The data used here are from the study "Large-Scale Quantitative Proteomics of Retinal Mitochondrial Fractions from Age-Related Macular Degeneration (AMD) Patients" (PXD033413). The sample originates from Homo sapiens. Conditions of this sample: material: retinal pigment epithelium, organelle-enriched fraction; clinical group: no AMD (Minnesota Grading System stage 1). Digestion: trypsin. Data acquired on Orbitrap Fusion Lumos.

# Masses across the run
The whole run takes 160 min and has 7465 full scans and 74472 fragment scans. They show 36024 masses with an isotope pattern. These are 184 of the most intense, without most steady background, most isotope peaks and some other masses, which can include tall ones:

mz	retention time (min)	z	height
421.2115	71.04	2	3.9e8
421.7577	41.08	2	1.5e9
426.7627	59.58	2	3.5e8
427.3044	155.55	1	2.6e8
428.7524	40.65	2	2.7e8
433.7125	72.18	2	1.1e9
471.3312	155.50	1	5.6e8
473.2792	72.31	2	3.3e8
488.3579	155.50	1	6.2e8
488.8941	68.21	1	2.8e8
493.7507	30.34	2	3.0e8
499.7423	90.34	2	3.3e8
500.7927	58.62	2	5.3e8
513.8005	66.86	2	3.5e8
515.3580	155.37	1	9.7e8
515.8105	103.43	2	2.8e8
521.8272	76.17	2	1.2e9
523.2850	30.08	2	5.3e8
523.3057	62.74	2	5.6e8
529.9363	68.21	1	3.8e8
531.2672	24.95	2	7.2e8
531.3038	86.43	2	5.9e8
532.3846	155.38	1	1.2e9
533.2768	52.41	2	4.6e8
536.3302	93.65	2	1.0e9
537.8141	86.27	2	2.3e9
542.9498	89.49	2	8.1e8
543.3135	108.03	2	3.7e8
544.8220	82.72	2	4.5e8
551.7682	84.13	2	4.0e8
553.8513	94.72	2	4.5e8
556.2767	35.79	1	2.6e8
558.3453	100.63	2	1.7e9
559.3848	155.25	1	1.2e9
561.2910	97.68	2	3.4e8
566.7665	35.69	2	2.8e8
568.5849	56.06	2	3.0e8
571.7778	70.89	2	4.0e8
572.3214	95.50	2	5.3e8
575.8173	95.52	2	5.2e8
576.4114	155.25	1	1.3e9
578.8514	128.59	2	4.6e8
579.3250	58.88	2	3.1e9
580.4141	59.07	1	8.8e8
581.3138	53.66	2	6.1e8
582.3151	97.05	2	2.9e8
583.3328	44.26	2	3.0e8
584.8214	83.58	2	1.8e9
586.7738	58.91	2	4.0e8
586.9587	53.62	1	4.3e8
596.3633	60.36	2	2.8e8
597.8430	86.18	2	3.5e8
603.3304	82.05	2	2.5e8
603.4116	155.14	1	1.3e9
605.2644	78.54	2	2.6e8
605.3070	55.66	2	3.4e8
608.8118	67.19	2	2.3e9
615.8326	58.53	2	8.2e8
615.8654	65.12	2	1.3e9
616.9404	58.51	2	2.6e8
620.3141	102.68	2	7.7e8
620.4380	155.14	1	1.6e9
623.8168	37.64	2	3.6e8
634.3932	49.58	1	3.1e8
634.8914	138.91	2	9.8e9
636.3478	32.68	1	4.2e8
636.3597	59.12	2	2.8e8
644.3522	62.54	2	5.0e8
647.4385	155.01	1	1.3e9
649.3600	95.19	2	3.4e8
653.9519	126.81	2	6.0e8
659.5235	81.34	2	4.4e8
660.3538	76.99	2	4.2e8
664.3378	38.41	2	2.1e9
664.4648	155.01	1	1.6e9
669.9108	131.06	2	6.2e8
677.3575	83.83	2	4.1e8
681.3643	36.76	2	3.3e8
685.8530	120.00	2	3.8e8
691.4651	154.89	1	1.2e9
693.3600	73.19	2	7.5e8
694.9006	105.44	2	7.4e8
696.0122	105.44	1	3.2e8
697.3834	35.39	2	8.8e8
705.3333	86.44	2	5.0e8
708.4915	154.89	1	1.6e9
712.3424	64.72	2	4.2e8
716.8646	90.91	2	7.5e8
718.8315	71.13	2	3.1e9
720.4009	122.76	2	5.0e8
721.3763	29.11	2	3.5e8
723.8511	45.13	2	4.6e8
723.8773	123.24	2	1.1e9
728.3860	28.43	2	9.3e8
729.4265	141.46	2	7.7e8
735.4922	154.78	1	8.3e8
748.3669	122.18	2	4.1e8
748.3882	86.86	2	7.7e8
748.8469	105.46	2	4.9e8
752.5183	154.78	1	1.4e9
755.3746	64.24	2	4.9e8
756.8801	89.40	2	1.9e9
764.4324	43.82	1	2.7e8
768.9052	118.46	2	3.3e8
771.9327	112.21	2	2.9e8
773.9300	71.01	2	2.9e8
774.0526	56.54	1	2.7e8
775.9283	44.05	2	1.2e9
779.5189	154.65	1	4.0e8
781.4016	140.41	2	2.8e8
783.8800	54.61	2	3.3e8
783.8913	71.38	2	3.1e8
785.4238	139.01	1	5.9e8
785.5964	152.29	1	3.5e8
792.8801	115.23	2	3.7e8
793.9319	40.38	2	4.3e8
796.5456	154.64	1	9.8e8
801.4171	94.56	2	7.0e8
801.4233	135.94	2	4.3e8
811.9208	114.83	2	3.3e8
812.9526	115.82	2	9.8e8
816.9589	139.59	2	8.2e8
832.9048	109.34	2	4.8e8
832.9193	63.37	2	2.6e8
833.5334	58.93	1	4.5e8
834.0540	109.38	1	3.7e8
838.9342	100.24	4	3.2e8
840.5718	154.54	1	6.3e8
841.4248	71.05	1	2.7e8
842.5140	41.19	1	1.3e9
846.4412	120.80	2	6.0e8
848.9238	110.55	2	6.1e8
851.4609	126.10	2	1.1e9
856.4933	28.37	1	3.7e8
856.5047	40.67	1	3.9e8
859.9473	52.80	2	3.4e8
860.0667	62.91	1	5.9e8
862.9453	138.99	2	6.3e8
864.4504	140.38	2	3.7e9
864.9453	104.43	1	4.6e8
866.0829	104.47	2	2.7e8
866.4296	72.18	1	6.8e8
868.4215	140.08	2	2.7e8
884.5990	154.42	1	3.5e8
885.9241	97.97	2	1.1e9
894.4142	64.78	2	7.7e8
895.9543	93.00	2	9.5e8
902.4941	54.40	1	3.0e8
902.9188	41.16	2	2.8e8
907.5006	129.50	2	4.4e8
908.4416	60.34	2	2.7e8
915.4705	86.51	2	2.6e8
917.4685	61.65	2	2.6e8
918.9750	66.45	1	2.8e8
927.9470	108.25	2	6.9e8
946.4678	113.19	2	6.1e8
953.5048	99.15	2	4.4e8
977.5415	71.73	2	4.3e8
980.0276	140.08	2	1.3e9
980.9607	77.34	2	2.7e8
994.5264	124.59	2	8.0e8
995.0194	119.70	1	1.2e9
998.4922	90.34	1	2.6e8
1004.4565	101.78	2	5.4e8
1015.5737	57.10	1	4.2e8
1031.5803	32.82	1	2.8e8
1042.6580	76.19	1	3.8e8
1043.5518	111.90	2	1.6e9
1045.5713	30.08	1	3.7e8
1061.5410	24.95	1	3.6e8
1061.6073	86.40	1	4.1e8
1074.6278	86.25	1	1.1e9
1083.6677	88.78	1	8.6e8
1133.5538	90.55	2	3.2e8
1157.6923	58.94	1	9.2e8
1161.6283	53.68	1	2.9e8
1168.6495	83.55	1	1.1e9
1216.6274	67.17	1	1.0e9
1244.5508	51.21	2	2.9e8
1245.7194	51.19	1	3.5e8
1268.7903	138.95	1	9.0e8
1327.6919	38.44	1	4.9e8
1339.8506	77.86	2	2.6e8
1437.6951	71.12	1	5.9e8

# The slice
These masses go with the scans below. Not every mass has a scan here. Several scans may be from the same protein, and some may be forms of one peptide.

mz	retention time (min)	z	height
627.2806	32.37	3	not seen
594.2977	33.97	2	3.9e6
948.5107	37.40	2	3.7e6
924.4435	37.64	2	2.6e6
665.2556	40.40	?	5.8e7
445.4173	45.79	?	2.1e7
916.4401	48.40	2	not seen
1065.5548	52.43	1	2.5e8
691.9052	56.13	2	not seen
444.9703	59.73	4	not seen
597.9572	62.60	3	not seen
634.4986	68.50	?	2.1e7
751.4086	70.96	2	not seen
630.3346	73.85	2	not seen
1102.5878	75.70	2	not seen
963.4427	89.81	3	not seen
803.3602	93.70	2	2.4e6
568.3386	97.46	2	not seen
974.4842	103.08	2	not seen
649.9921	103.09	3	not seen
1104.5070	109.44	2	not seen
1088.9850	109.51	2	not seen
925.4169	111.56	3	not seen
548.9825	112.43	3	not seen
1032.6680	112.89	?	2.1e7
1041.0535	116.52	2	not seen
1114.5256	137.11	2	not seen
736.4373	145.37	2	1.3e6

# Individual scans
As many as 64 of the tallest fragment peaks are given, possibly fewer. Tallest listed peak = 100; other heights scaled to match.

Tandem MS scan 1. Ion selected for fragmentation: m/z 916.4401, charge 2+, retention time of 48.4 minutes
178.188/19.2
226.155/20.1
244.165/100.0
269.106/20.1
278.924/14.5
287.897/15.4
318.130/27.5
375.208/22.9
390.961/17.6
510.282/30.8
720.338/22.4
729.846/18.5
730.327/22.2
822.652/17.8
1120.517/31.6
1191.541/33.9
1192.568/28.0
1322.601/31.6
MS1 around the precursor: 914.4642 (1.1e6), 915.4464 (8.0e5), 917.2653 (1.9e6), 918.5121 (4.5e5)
Leading candidate: KLMHMADTIEEGTMPK (0.90)
Fragment ions: 226.155 = y2-18, 244.165 = y2, 269.106 = int MH, 375.208 = y3, 510.282 = b4, 720.338 = b13-18^2, 730.327 = y13^2, 1120.517 = y10, 1191.541 = y11, 1322.601 = y12

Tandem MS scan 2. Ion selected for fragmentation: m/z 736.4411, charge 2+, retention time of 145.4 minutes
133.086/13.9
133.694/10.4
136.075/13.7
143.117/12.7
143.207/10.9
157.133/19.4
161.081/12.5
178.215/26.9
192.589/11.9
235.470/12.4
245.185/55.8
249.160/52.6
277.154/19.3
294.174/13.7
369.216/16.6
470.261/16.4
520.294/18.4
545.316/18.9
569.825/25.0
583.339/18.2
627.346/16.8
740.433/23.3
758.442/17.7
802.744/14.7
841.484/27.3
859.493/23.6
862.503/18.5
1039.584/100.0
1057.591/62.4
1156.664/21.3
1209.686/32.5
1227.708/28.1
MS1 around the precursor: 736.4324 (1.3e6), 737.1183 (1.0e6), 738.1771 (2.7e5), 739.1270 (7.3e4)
Leading candidate: unidentified

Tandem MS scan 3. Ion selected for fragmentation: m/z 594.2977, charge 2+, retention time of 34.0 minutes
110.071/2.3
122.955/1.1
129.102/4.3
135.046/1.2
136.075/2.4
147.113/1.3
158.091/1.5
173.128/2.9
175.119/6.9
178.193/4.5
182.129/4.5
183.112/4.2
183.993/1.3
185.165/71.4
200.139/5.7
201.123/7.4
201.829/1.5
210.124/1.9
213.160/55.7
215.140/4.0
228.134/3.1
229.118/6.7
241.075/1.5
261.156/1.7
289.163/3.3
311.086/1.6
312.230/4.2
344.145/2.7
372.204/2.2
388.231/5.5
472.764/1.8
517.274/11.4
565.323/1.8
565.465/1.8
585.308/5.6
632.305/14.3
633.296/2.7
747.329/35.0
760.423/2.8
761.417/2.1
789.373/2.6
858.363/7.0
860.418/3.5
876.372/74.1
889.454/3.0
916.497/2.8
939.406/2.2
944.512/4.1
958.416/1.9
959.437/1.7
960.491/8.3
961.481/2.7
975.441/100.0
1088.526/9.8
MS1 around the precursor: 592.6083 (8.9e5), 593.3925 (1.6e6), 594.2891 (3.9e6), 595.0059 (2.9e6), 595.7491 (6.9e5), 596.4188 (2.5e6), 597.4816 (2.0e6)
Leading candidate: VLVEDDEVNR (0.99)
Fragment ions: 158.091 = y1-17, 175.119 = y1, 185.165 = a2, 201.123 = int VE-28, 213.160 = b2, 229.118 = int VE, 289.163 = y2, 312.230 = b3, 344.145 = int VED, 388.231 = y3, 517.274 = y4, 632.305 = y5, 747.329 = y6, 858.363 = y7-18, 876.372 = y7, 958.416 = y8-17, 975.441 = y8, 1088.526 = y9

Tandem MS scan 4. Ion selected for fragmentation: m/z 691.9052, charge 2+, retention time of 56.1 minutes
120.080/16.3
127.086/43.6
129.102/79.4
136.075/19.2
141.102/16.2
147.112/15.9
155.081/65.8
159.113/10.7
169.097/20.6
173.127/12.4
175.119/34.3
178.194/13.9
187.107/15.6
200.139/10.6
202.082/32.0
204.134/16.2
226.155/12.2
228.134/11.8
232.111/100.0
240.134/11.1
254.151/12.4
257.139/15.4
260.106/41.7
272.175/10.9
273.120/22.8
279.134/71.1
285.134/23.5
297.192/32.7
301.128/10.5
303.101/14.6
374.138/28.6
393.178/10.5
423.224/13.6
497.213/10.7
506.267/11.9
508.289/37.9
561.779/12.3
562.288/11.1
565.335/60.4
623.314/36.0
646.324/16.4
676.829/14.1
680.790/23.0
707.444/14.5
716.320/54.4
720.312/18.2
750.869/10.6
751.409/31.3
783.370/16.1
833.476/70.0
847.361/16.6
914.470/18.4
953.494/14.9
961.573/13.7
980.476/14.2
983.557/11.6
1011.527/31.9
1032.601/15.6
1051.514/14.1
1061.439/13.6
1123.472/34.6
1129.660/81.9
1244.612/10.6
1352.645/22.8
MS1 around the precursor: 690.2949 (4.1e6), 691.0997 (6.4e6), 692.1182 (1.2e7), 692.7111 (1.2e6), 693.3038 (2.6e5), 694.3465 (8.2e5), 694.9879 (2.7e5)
Leading candidate: GPVPAKPTVLFEK (0.99)
Fragment ions: 120.080 = immonium F, 127.086 = a2, 129.102 = y1-18, 147.112 = y1, 155.081 = b2, 226.155 = a3, 254.151 = b3, 297.192 = int PAK, 423.224 = y3, 508.289 = y9-17^2, 565.335 = y10^2, 833.476 = y7, 961.573 = y8, 1032.601 = y9, 1129.660 = y10
Further peaks fit a co-eluting peptide: SNAYHFPDEPYKDGYIR (3+, m/z 691.32): 175.119 = y1, 202.082 = b2, 273.120 = b3, 623.314 = y5, 720.312 = b6, 751.409 = y6, 914.470 = y7, 1011.527 = y8, 1352.645 = y11

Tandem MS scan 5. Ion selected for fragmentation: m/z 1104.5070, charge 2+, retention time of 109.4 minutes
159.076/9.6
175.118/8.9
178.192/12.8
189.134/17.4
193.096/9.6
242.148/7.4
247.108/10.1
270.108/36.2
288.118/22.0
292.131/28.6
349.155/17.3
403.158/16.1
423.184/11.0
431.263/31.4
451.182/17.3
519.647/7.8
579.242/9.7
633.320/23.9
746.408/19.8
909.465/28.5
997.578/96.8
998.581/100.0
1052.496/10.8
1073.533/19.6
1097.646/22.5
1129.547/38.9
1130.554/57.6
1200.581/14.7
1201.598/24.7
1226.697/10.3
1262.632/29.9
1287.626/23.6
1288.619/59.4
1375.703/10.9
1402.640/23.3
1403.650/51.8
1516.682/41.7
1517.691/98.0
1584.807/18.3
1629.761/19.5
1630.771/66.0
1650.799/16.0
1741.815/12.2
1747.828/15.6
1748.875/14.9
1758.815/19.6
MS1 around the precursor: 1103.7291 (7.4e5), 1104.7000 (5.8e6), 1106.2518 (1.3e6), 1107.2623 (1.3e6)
Leading candidate: ASEYQLNDSAGYYLSDLE(+14.02)R (0.50); else ASEYQLNDSAGYYLSDLER(+14.02) (0.40)
Fragment ions (best match): 159.076 = b2, 175.118 = y1, 270.108 = b3-18, 288.118 = b3, 292.131 = int AGY, 423.184 = a4, 431.263 = y3, 451.182 = b4, 579.242 = b5, 633.320 = y5, 746.408 = y6, 909.465 = y7, 1129.547 = y9, 1200.581 = y10, 1287.626 = y11, 1402.640 = y12, 1516.682 = y13, 1629.761 = y14

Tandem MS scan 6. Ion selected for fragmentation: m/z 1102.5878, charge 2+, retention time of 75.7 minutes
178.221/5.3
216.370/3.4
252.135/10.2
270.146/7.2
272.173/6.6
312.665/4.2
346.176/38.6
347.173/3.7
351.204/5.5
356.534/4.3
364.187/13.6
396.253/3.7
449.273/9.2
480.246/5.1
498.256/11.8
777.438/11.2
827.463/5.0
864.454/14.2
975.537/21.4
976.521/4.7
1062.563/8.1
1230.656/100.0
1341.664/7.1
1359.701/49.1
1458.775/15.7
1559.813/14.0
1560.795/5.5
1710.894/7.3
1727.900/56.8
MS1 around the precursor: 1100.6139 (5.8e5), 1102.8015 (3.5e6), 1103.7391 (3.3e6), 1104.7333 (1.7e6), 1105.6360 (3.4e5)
Leading candidate: LSYLPATVEPASPTPAHSLPR (0.99)
Fragment ions: 252.135 = int PAT-18, 270.146 = int PAT, 272.173 = y2, 346.176 = b3-18, 364.187 = b3, 498.256 = int PATVE, 777.438 = y7, 827.463 = b8-18, 864.454 = y17^2, 975.537 = y9, 1062.563 = y10, 1230.656 = y12, 1359.701 = y13, 1458.775 = y14, 1559.813 = y15, 1710.894 = y17-17, 1727.900 = y17

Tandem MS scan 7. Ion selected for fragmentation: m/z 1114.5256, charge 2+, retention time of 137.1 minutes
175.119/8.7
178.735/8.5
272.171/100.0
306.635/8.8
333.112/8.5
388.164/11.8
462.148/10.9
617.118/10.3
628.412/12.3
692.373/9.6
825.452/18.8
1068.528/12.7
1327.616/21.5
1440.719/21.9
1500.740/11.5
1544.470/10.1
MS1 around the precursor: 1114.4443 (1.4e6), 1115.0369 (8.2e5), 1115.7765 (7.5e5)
Leading candidate: NLC(+57.02)WDVLC(+57.02)VDQPLVEDPR (0.90)
Fragment ions: 175.119 = y1, 272.171 = y2, 388.164 = b3, 825.452 = y7, 1068.528 = y9, 1327.616 = y11, 1440.719 = y12

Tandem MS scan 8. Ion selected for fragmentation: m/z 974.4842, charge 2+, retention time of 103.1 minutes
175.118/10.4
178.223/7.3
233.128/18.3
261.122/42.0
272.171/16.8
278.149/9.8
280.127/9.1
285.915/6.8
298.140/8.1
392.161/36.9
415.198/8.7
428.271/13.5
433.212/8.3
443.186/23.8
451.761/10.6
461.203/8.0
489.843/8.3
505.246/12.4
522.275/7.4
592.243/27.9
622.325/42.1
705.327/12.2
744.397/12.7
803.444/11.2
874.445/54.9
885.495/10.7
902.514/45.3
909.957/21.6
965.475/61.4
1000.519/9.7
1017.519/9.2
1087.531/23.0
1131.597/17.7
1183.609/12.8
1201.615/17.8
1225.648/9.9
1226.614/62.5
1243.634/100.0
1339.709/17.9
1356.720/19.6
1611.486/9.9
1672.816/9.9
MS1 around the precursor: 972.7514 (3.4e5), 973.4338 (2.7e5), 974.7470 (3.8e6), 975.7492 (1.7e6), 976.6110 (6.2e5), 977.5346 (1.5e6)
Leading candidate: EAPYMLPEDVFVERPR (0.99)
Fragment ions: 175.118 = y1, 233.128 = int PY-28, 261.122 = int PY, 272.171 = y2, 280.127 = b3-18, 298.140 = b3, 392.161 = int PYM, 428.271 = y3, 443.186 = b4-18, 461.203 = b4, 505.246 = int PYML, 592.243 = b5, 622.325 = y10^2, 705.327 = b6, 744.397 = y12^2, 803.444 = y6, 874.445 = y14^2, 885.495 = y7-17, 902.514 = y7, 909.957 = y15^2, 965.475 = p-18^2, 1000.519 = y8-17, 1225.648 = y10-18, 1226.614 = y10-17, 1243.634 = y10, 1339.709 = y11-17, 1356.720 = y11

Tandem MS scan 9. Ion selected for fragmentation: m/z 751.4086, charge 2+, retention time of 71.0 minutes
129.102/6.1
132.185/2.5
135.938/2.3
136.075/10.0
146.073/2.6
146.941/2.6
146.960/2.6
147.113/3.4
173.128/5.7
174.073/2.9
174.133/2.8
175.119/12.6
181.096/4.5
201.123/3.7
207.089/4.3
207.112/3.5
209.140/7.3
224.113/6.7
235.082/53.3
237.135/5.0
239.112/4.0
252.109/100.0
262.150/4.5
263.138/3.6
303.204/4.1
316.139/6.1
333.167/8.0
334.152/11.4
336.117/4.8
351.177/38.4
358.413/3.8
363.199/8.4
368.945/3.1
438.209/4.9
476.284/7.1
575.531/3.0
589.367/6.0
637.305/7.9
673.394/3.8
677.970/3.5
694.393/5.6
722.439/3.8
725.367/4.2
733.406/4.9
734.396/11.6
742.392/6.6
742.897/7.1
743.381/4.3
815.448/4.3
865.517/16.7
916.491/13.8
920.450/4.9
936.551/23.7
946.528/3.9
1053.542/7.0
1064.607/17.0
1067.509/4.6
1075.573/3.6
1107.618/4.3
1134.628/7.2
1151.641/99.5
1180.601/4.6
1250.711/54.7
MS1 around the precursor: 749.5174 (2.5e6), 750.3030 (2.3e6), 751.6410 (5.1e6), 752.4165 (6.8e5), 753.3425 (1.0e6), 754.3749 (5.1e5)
Leading candidate: NHVSQAIYLLTSR (0.99)
Fragment ions: 136.075 = immonium Y, 175.119 = y1, 209.140 = int HV-28, 224.113 = a2, 235.082 = b2-17, 237.135 = int HV, 252.109 = b2, 262.150 = y2, 333.167 = b3-18, 334.152 = b3-17, 351.177 = b3, 363.199 = y3, 438.209 = b4, 476.284 = y4, 589.367 = y5, 637.305 = b6, 694.393 = y12^2, 742.897 = p-17^2, 865.517 = y7, 936.551 = y8, 1064.607 = y9, 1151.641 = y10, 1250.711 = y11

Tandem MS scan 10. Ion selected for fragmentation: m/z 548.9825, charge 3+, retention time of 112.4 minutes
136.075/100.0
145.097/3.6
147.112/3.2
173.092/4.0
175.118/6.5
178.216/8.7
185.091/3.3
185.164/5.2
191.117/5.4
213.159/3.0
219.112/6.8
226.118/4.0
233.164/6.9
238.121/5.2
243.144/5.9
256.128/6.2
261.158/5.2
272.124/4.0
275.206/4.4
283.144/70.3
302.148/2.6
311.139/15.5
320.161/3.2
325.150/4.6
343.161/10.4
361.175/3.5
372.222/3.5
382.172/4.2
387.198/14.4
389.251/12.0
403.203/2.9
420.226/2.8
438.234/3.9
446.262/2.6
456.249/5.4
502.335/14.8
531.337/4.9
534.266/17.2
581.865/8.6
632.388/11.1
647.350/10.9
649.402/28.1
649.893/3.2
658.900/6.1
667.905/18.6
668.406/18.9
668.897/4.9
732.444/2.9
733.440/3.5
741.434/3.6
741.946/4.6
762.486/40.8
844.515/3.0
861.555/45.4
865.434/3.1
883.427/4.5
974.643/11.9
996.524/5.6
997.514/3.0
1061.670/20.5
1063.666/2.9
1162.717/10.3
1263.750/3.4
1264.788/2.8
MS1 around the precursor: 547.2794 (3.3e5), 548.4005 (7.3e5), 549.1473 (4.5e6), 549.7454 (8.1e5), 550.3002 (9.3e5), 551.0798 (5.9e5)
Leading candidate: YFATTSIVLFLNKK (0.99)
Fragment ions: 136.075 = immonium Y, 145.097 = int AT-28, 147.112 = y1, 173.092 = int AT, 185.164 = int IV-28, 191.117 = int FA-28, 213.159 = int IV, 219.112 = int FA, 233.164 = int LF-28, 243.144 = int NK, 261.158 = int LF, 275.206 = y2, 283.144 = a2, 302.148 = int FAT-18, 311.139 = b2, 320.161 = int FAT, 372.222 = y3-17, 382.172 = b3, 389.251 = y3, 502.335 = y4, 531.337 = y9^2, 581.865 = y10^2, 632.388 = y11^2, 649.402 = y5, 658.900 = y12-18^2, 667.905 = y12^2, 668.406 = y12^2 isotope, 732.444 = y13-18^2, 741.434 = y13^2, 762.486 = y6, 861.555 = y7, 865.434 = b8-18, 974.643 = y8, 1061.670 = y9, 1162.717 = y10, 1263.750 = y11

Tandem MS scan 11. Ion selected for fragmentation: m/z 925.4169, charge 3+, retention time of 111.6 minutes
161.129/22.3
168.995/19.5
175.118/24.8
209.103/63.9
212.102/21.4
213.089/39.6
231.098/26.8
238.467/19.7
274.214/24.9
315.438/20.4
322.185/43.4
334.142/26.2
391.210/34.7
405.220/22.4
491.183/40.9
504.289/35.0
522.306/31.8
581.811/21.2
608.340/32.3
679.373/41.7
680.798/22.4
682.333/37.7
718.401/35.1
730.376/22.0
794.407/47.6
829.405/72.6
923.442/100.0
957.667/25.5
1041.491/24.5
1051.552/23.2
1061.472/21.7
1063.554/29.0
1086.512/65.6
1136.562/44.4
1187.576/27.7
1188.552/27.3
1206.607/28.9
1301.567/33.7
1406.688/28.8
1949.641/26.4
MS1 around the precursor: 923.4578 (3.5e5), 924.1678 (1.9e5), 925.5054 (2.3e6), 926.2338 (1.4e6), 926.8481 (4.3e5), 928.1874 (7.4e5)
Leading candidate: no reliable match

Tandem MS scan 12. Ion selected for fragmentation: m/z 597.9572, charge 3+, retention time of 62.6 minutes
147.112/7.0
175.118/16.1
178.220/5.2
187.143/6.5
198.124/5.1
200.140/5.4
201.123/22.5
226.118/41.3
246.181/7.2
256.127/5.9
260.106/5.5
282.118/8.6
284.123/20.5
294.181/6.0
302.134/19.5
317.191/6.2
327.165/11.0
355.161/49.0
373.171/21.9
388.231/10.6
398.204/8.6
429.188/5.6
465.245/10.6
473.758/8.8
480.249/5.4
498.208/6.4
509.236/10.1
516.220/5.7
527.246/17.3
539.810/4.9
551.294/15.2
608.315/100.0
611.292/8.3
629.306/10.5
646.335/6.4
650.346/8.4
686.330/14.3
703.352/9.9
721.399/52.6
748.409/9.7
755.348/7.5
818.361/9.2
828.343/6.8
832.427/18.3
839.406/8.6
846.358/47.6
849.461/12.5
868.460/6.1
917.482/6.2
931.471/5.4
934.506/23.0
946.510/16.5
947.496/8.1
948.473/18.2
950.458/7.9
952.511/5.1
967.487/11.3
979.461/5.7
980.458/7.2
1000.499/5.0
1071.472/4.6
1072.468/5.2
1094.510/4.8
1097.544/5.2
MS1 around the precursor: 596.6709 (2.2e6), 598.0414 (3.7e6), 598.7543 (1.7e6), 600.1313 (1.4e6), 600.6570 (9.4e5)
Leading candidate: GSHFSLGC(+57.02)PQLGYAAAR (0.99)
Fragment ions: 175.118 = y1, 198.124 = int PQ-28, 201.123 = int SL, 226.118 = int PQ, 282.118 = b3, 317.191 = y3, 388.231 = y4, 429.188 = b4, 465.245 = y9-17^2, 473.758 = y9^2, 498.208 = b5-18, 516.220 = b5, 551.294 = y5, 608.315 = y6, 611.292 = b6-18, 629.306 = b6, 686.330 = b7, 721.399 = y7, 818.361 = a8, 828.343 = b8-18, 832.427 = y8-17, 846.358 = b8, 849.461 = y8, 946.510 = y9, 1071.472 = b10, 1072.468 = b10 isotope

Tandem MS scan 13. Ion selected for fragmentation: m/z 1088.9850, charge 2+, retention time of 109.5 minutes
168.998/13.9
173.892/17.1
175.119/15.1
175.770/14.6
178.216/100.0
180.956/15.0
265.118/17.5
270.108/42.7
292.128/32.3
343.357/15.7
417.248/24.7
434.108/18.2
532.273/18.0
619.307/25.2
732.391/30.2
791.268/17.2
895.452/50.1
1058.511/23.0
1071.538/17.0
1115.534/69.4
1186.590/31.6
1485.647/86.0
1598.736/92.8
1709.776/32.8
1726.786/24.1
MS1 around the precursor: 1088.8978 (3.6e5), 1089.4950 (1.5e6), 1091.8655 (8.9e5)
Leading candidate: ASEYQLN(-17.03)DSAGYYLSDLER (0.70)
Fragment ions: 175.119 = y1, 270.108 = b3-18, 292.128 = int YQ, 417.248 = y3, 532.273 = y4, 619.307 = y5, 732.391 = y6, 895.452 = y7, 1058.511 = y8, 1115.534 = y9, 1186.590 = y10, 1485.647 = y13, 1598.736 = y14, 1709.776 = y15-17, 1726.786 = y15

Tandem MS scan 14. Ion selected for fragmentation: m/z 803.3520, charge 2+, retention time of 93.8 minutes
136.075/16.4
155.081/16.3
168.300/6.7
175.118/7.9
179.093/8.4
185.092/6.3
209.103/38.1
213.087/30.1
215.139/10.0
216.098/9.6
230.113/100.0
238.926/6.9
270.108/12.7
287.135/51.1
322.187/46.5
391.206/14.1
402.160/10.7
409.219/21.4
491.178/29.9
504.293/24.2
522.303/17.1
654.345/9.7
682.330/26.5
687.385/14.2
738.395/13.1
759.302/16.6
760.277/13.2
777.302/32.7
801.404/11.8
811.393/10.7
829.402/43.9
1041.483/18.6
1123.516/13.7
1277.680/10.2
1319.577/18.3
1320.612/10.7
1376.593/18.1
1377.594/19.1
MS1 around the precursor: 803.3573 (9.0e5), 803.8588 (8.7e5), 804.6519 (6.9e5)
Leading candidate: AHLSIC(+57.02)FPDYDGPN (0.99)
Fragment ions: 136.075 = immonium Y, 155.081 = int GP, 209.103 = b2, 213.087 = y2-17, 230.113 = y2, 270.108 = y3-17, 287.135 = y3, 322.187 = b3, 391.206 = b4-18, 402.160 = y4, 409.219 = b4, 491.178 = int PDYD, 504.293 = b5-18, 522.303 = b5, 682.330 = b6, 760.277 = y7-17, 777.302 = y7, 801.404 = a7, 811.393 = b7-18, 829.402 = b7, 1041.483 = b9, 1319.577 = b11, 1376.593 = b12, 1377.594 = b12 isotope

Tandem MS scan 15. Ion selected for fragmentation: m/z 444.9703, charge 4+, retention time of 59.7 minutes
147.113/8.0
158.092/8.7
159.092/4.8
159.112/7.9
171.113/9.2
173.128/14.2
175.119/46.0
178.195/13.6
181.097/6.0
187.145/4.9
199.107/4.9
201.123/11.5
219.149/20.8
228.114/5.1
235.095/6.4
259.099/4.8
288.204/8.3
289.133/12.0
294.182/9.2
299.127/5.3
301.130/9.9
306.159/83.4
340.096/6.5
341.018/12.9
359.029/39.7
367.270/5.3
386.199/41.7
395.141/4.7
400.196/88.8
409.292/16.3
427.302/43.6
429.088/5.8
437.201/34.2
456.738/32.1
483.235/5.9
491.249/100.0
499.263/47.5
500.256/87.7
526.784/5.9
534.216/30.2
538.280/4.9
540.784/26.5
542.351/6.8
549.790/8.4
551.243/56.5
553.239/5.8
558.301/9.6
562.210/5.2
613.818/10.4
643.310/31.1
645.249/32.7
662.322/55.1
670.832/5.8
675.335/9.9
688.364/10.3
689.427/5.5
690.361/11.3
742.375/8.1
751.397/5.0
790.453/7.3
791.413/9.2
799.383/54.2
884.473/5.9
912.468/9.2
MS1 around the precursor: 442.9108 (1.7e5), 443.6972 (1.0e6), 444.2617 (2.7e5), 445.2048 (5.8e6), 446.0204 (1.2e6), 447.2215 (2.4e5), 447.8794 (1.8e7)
Leading candidate: NRLDYHISVQNMMR (0.99)
Fragment ions: 158.092 = y1-17, 173.128 = int IS-28, 175.119 = y1, 201.123 = int IS, 289.133 = y2-17, 301.130 = int YH, 306.159 = y2, 400.196 = b6^2, 437.201 = y3, 456.738 = b7^2, 499.263 = b4, 500.256 = b8^2, 534.216 = y4-17, 540.784 = b9-18^2, 549.790 = b9^2, 551.243 = y4, 613.818 = b10^2, 662.322 = b5, 799.383 = b6, 884.473 = a7, 912.468 = b7

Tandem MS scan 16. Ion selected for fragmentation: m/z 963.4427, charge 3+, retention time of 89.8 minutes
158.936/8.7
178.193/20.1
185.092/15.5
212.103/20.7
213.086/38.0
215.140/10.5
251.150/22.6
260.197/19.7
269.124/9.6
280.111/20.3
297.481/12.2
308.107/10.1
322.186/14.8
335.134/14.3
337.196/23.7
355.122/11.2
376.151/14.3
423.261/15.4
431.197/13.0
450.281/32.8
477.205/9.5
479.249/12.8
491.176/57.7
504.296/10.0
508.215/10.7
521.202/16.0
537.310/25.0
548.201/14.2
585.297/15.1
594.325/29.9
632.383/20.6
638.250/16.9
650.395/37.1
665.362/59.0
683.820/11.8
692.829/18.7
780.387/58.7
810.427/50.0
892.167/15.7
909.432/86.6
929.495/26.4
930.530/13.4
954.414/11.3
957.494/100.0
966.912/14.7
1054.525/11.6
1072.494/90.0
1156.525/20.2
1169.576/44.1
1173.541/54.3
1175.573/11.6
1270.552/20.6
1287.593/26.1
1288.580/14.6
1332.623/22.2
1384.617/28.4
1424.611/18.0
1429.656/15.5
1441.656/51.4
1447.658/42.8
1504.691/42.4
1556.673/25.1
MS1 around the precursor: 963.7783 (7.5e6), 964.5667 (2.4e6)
Leading candidate: KAHLSIC(+57.02)FPDYDGPNTYEDAGNYIK (0.99)
Fragment ions: 185.092 = int PD-28, 212.103 = int PN, 213.086 = int PD, 251.150 = int HL, 260.197 = y2, 269.124 = int GPN, 280.111 = int C(+57.02)F-28, 308.107 = int C(+57.02)F, 322.186 = int AHL, 335.134 = int GNY, 337.196 = b3, 376.151 = int PDY, 423.261 = y3, 450.281 = b4, 479.249 = b8^2, 491.176 = int PDYD, 537.310 = b5, 548.201 = int PDYDG, 585.297 = b10^2, 594.325 = y5, 632.383 = b6-18, 650.395 = b6, 665.362 = y6, 683.820 = y12-18^2, 692.829 = y12^2, 780.387 = y7, 810.427 = b7, 909.432 = y8, 929.495 = a8, 957.494 = b8, 1072.494 = y9, 1156.525 = y10-17, 1169.576 = b10, 1173.541 = y10, 1270.552 = y11-17, 1287.593 = y11, 1332.623 = b11, 1384.617 = y12, 1424.611 = y13-17, 1429.656 = b12-18, 1441.656 = y13, 1447.658 = b12, 1504.691 = b13, 1556.673 = y14

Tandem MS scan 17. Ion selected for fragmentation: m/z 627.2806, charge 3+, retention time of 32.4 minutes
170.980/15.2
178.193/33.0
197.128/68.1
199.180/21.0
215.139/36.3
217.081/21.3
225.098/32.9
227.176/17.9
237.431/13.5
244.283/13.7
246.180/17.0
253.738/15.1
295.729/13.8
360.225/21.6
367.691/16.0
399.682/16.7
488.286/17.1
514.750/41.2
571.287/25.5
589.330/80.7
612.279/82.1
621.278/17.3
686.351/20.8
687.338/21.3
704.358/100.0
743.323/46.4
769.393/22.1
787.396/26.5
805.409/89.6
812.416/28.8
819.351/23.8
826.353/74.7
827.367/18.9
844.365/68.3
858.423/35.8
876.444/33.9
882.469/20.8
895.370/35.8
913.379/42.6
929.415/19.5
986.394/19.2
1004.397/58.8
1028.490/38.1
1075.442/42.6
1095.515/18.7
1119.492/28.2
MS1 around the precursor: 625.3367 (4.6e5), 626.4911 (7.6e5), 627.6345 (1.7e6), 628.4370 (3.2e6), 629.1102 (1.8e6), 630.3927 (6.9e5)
Leading candidate: EIYS(-18.01)HMTC(+57.02)ATDTQNVK (0.55); else EIYSHMT(-18.01)C(+57.02)ATDTQNVK (0.25); else E(-18.01)IYSHMTC(+57.02)ATDTQNVK (0.05)
Fragment ions (best match): 215.139 = a2, 217.081 = int TD, 246.180 = y2, 360.225 = y3, 488.286 = y4, 589.330 = y5, 612.279 = b5, 621.278 = p-18^3, 686.351 = y6-18, 687.338 = y6-17, 704.358 = y6, 743.323 = b6, 787.396 = y7-18, 805.409 = y7, 819.351 = y14^2, 826.353 = b7-18, 844.365 = b7, 858.423 = y8-18, 876.444 = y8, 986.394 = b8-18, 1004.397 = b8, 1075.442 = b9

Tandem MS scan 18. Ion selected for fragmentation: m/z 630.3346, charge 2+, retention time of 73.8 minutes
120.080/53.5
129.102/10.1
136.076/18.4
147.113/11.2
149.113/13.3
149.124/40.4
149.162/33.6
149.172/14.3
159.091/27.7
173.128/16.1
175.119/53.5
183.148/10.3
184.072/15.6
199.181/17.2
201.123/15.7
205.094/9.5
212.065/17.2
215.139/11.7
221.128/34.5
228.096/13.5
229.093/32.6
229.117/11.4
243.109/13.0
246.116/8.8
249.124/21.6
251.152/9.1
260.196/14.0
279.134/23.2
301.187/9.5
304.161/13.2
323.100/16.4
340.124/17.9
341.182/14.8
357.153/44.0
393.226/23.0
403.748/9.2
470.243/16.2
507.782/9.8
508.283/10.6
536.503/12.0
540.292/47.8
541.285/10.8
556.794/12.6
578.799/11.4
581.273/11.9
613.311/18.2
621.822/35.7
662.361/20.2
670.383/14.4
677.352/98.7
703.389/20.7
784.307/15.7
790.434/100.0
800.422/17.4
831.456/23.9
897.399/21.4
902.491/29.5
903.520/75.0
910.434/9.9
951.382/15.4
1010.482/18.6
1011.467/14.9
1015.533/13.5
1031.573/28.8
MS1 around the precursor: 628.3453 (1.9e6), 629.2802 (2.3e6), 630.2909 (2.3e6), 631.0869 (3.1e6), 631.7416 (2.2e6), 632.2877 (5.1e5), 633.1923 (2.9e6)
Leading candidate: NNQLLHFAFR (0.99)
Fragment ions: 120.080 = immonium F, 175.119 = y1, 212.065 = b2-17, 229.093 = b2, 243.109 = int NQ, 251.152 = int LH, 340.124 = b3-17, 357.153 = b3, 393.226 = y3, 507.782 = y8-17^2, 508.283 = y8-17^2 isotope, 540.292 = y4, 621.822 = p-17^2, 677.352 = y5, 790.434 = y6, 903.520 = y7, 1031.573 = y8

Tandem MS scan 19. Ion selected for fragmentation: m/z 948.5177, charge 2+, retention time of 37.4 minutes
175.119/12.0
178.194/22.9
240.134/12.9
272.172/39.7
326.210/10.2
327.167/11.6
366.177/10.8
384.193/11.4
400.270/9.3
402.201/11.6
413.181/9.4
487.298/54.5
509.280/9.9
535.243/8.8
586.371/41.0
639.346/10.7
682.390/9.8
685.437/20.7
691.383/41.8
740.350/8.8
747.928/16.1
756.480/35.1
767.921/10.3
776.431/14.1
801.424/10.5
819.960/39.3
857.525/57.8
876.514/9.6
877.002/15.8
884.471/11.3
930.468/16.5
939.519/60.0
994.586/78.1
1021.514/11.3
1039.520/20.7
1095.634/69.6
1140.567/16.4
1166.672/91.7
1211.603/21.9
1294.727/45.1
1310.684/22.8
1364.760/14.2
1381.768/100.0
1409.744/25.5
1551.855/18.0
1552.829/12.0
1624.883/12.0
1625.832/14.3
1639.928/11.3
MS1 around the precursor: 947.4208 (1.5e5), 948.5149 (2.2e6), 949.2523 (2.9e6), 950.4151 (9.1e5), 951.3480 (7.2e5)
Leading candidate: GSLSGLSQATHTAVVSKPR (0.99)
Fragment ions: 175.119 = y1, 240.134 = b3-18, 272.172 = y2, 327.167 = b4-18, 384.193 = b5-18, 400.270 = y3, 402.201 = b5, 487.298 = y4, 586.371 = y5, 639.346 = y12-17^2, 682.390 = y13-18^2, 685.437 = y6, 691.383 = y13^2, 747.928 = y14^2, 756.480 = y7, 767.921 = y15-17^2, 776.431 = y15^2, 801.424 = b9, 819.960 = y16^2, 857.525 = y8, 876.514 = y17^2, 939.519 = p-18^2, 994.586 = y9, 1021.514 = b11-18, 1039.520 = b11, 1095.634 = y10, 1140.567 = b12, 1166.672 = y11, 1211.603 = b13, 1294.727 = y12, 1310.684 = b14, 1364.760 = y13-17, 1381.768 = y13, 1409.744 = b15, 1551.855 = y15, 1624.883 = b17

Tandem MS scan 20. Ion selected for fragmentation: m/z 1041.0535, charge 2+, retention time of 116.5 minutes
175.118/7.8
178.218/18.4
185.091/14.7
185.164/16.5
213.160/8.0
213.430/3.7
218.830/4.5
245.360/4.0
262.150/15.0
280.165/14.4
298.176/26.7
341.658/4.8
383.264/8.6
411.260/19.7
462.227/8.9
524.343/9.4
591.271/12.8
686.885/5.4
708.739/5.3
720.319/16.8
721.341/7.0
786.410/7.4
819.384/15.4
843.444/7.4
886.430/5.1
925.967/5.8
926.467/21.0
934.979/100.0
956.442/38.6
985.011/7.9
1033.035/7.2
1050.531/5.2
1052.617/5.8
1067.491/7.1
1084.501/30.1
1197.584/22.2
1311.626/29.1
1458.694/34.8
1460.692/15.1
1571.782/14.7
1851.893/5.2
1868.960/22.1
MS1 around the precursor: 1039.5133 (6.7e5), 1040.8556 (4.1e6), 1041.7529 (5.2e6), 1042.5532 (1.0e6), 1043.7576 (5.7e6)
Leading candidate: IVPSLLFNLQHVEEAESR (0.99)
Fragment ions: 175.118 = y1, 185.091 = int PS, 185.164 = a2, 213.160 = b2, 262.150 = y2, 280.165 = int PSL-18, 298.176 = int PSL, 411.260 = int PSLL, 462.227 = y4, 591.271 = y5, 720.319 = y6, 721.341 = y12-17^2, 819.384 = y7, 925.967 = y16-18^2, 926.467 = y16-17^2, 934.979 = y16^2, 956.442 = y8, 1084.501 = y9, 1197.584 = y10, 1311.626 = y11, 1458.694 = y12, 1571.782 = y13, 1868.960 = y16

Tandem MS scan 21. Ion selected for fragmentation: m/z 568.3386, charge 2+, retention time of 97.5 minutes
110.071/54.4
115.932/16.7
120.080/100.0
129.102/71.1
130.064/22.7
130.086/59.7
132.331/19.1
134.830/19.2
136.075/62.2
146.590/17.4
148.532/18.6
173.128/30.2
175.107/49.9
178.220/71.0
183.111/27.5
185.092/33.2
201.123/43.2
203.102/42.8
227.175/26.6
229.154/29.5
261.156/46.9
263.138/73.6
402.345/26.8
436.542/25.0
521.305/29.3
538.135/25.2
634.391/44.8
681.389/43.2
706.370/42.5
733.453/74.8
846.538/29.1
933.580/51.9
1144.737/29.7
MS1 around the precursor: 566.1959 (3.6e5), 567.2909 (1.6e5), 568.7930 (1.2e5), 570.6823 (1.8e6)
Leading candidate: TTSIVLFLNK (0.99)
Fragment ions: 120.080 = immonium F, 129.102 = y1-18, 130.086 = y1-17, 173.128 = int SI-28, 175.107 = a2, 183.111 = int SI-18, 185.092 = b2-18, 201.123 = int SI, 203.102 = b2, 261.156 = y2, 521.305 = y4, 634.391 = y5, 733.453 = y6, 846.538 = y7, 933.580 = y8

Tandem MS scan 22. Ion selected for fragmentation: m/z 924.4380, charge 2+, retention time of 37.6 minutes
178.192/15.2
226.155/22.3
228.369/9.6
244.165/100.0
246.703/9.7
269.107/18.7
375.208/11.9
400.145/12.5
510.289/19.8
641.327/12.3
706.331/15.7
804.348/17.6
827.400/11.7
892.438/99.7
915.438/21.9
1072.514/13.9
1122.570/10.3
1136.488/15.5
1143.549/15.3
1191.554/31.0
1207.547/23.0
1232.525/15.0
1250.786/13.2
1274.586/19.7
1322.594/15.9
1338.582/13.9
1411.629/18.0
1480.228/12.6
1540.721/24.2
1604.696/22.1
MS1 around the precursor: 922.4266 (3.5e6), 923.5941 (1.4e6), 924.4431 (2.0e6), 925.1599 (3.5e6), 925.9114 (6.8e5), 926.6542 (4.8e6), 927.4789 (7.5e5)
Against scan 1, the neutral mass is about 16.00 Da heavier. Recurring here: scan 1's b4 and y2. Moved by the same mass: scan 1's y11 to 1207.547, y12 to 1338.582.
Leading candidate: KLMHMADTIEEGTM(+15.99)PK (0.75); else KLMHM(+15.99)ADTIEEGTMPK (0.10); else KLM(+15.99)HMADTIEEGTMPK (0.05)
Fragment ions (best match): 226.155 = y2-18, 244.165 = y2, 400.145 = int MHM, 510.289 = b4, 641.327 = b5, 827.400 = b7, 892.438 = p-64^2, 915.438 = p-18^2, 1072.514 = y10-64, 1143.549 = y11-64, 1207.547 = y11, 1274.586 = y12-64, 1338.582 = y12, 1604.696 = b14

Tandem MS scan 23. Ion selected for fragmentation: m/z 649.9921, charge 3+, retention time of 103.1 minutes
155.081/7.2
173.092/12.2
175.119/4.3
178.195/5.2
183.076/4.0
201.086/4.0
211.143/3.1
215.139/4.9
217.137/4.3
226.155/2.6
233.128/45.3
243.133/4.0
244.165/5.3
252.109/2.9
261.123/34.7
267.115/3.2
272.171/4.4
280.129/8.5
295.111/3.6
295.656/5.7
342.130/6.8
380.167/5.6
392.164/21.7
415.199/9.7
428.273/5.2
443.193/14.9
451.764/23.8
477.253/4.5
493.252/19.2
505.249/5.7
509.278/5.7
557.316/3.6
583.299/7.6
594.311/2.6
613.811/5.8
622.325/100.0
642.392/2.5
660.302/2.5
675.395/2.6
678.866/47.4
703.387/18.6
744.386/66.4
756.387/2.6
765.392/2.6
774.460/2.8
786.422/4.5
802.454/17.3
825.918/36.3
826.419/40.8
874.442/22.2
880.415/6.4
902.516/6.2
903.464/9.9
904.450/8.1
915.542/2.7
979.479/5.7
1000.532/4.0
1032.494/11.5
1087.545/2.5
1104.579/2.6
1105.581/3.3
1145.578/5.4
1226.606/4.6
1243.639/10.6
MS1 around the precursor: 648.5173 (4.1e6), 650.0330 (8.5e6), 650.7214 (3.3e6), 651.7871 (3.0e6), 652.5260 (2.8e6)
Same neutral mass as scan 8, at another charge and at about the same time. The peaks in common include that scan's y1, y2, y3, y7, y10, y10^2, y12^2 and y14^2.
Leading candidate: EAPYMLPEDVFVERPR (0.99)
Fragment ions: 173.092 = a2, 175.119 = y1, 183.076 = b2-18, 201.086 = b2, 211.143 = int LP, 233.128 = int PY-28, 261.123 = int PY, 267.115 = int YM-28, 272.171 = y2, 280.129 = b3-18, 295.111 = int YM, 342.130 = int PED, 392.164 = int PYM, 428.273 = y3, 443.193 = b4-18, 451.764 = y7^2, 505.249 = int PYML, 509.278 = y8^2, 557.316 = y4, 583.299 = y14^3, 613.811 = y10-17^2, 622.325 = y10^2, 678.866 = y11^2, 744.386 = y12^2, 786.422 = y6-17, 825.918 = y13^2, 826.419 = y13^2 isotope, 874.442 = y14^2, 902.516 = y7, 1226.606 = y10-17, 1243.639 = y10

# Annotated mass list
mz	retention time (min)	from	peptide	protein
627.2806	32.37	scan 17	EIYS(-18.01)HMTC(+57.02)ATDTQNVK (site uncertain)	GNAT1 (or a close relative)
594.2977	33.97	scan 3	VLVEDDEVNR	GNAT1 (or a close relative)
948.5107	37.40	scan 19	GSLSGLSQATHTAVVSKPR	TMCC2
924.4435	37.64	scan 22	KLMHMADTIEEGTM(+15.99)PK (site uncertain)	GNAT1
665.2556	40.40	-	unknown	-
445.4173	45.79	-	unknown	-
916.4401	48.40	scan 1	KLMHMADTIEEGTMPK	GNAT1
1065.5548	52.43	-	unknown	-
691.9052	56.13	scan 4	GPVPAKPTVLFEK	MAP1S
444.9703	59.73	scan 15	NRLDYHISVQNMMR	ATP5PB
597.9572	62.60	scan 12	GSHFSLGC(+57.02)PQLGYAAAR	SPHK2
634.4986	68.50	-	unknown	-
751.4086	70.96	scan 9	NHVSQAIYLLTSR	ROGDI
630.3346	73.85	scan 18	NNQLLHFAFR	ROGDI
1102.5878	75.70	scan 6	LSYLPATVEPASPTPAHSLPR	SPHK2
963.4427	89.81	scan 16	KAHLSIC(+57.02)FPDYDGPNTYEDAGNYIK	GNAT1
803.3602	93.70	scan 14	AHLSIC(+57.02)FPDYDGPN	GNAT1
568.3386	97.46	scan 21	TTSIVLFLNK	GNAT1 (or a close relative)
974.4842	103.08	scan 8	EAPYMLPEDVFVERPR	EFR3B
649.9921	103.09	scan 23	EAPYMLPEDVFVERPR	EFR3B
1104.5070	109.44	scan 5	ASEYQLNDSAGYYLSDLE(+14.02)R (site uncertain)	GNAT1
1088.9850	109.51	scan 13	ASEYQLN(-17.03)DSAGYYLSDLER (uncertain)	GNAT1, if the peptide is right
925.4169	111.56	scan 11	unknown	-
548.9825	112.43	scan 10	YFATTSIVLFLNKK	GNAT1
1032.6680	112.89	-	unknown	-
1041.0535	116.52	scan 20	IVPSLLFNLQHVEEAESR	EFR3B
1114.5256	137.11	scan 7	NLC(+57.02)WDVLC(+57.02)VDQPLVEDPR	MAN2B1
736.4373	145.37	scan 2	unknown	-

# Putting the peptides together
- Scans 1, 3, 5, 10, 14, 16, 17, 21 and 22: 8 peptides of Guanine nucleotide-binding protein G(t) subunit alpha-1 (GNAT1, P11488). These scans cover residues 102-117, 139-157, 229-238, 254-267, 276-300 and 314-329 of its 350 residues. 3 of the peptides could also come from a close relative. Scan 13 may belong here too.
- Scans 6 and 12: 2 peptides of Sphingosine kinase 2 (SPHK2, Q9NRA0). These scans cover residues 376-396 and 590-606 of its 654 residues.
- Scans 8, 20 and 23: 2 peptides of Protein EFR3 homolog B (EFR3B, Q9Y2G0). These scans cover residues 196-213 and 626-641 of its 817 residues.
- Scans 9 and 18: 2 peptides of Protein rogdi homolog (ROGDI, Q9GZN7). These scans cover residues 94-103 and 118-130 of its 287 residues.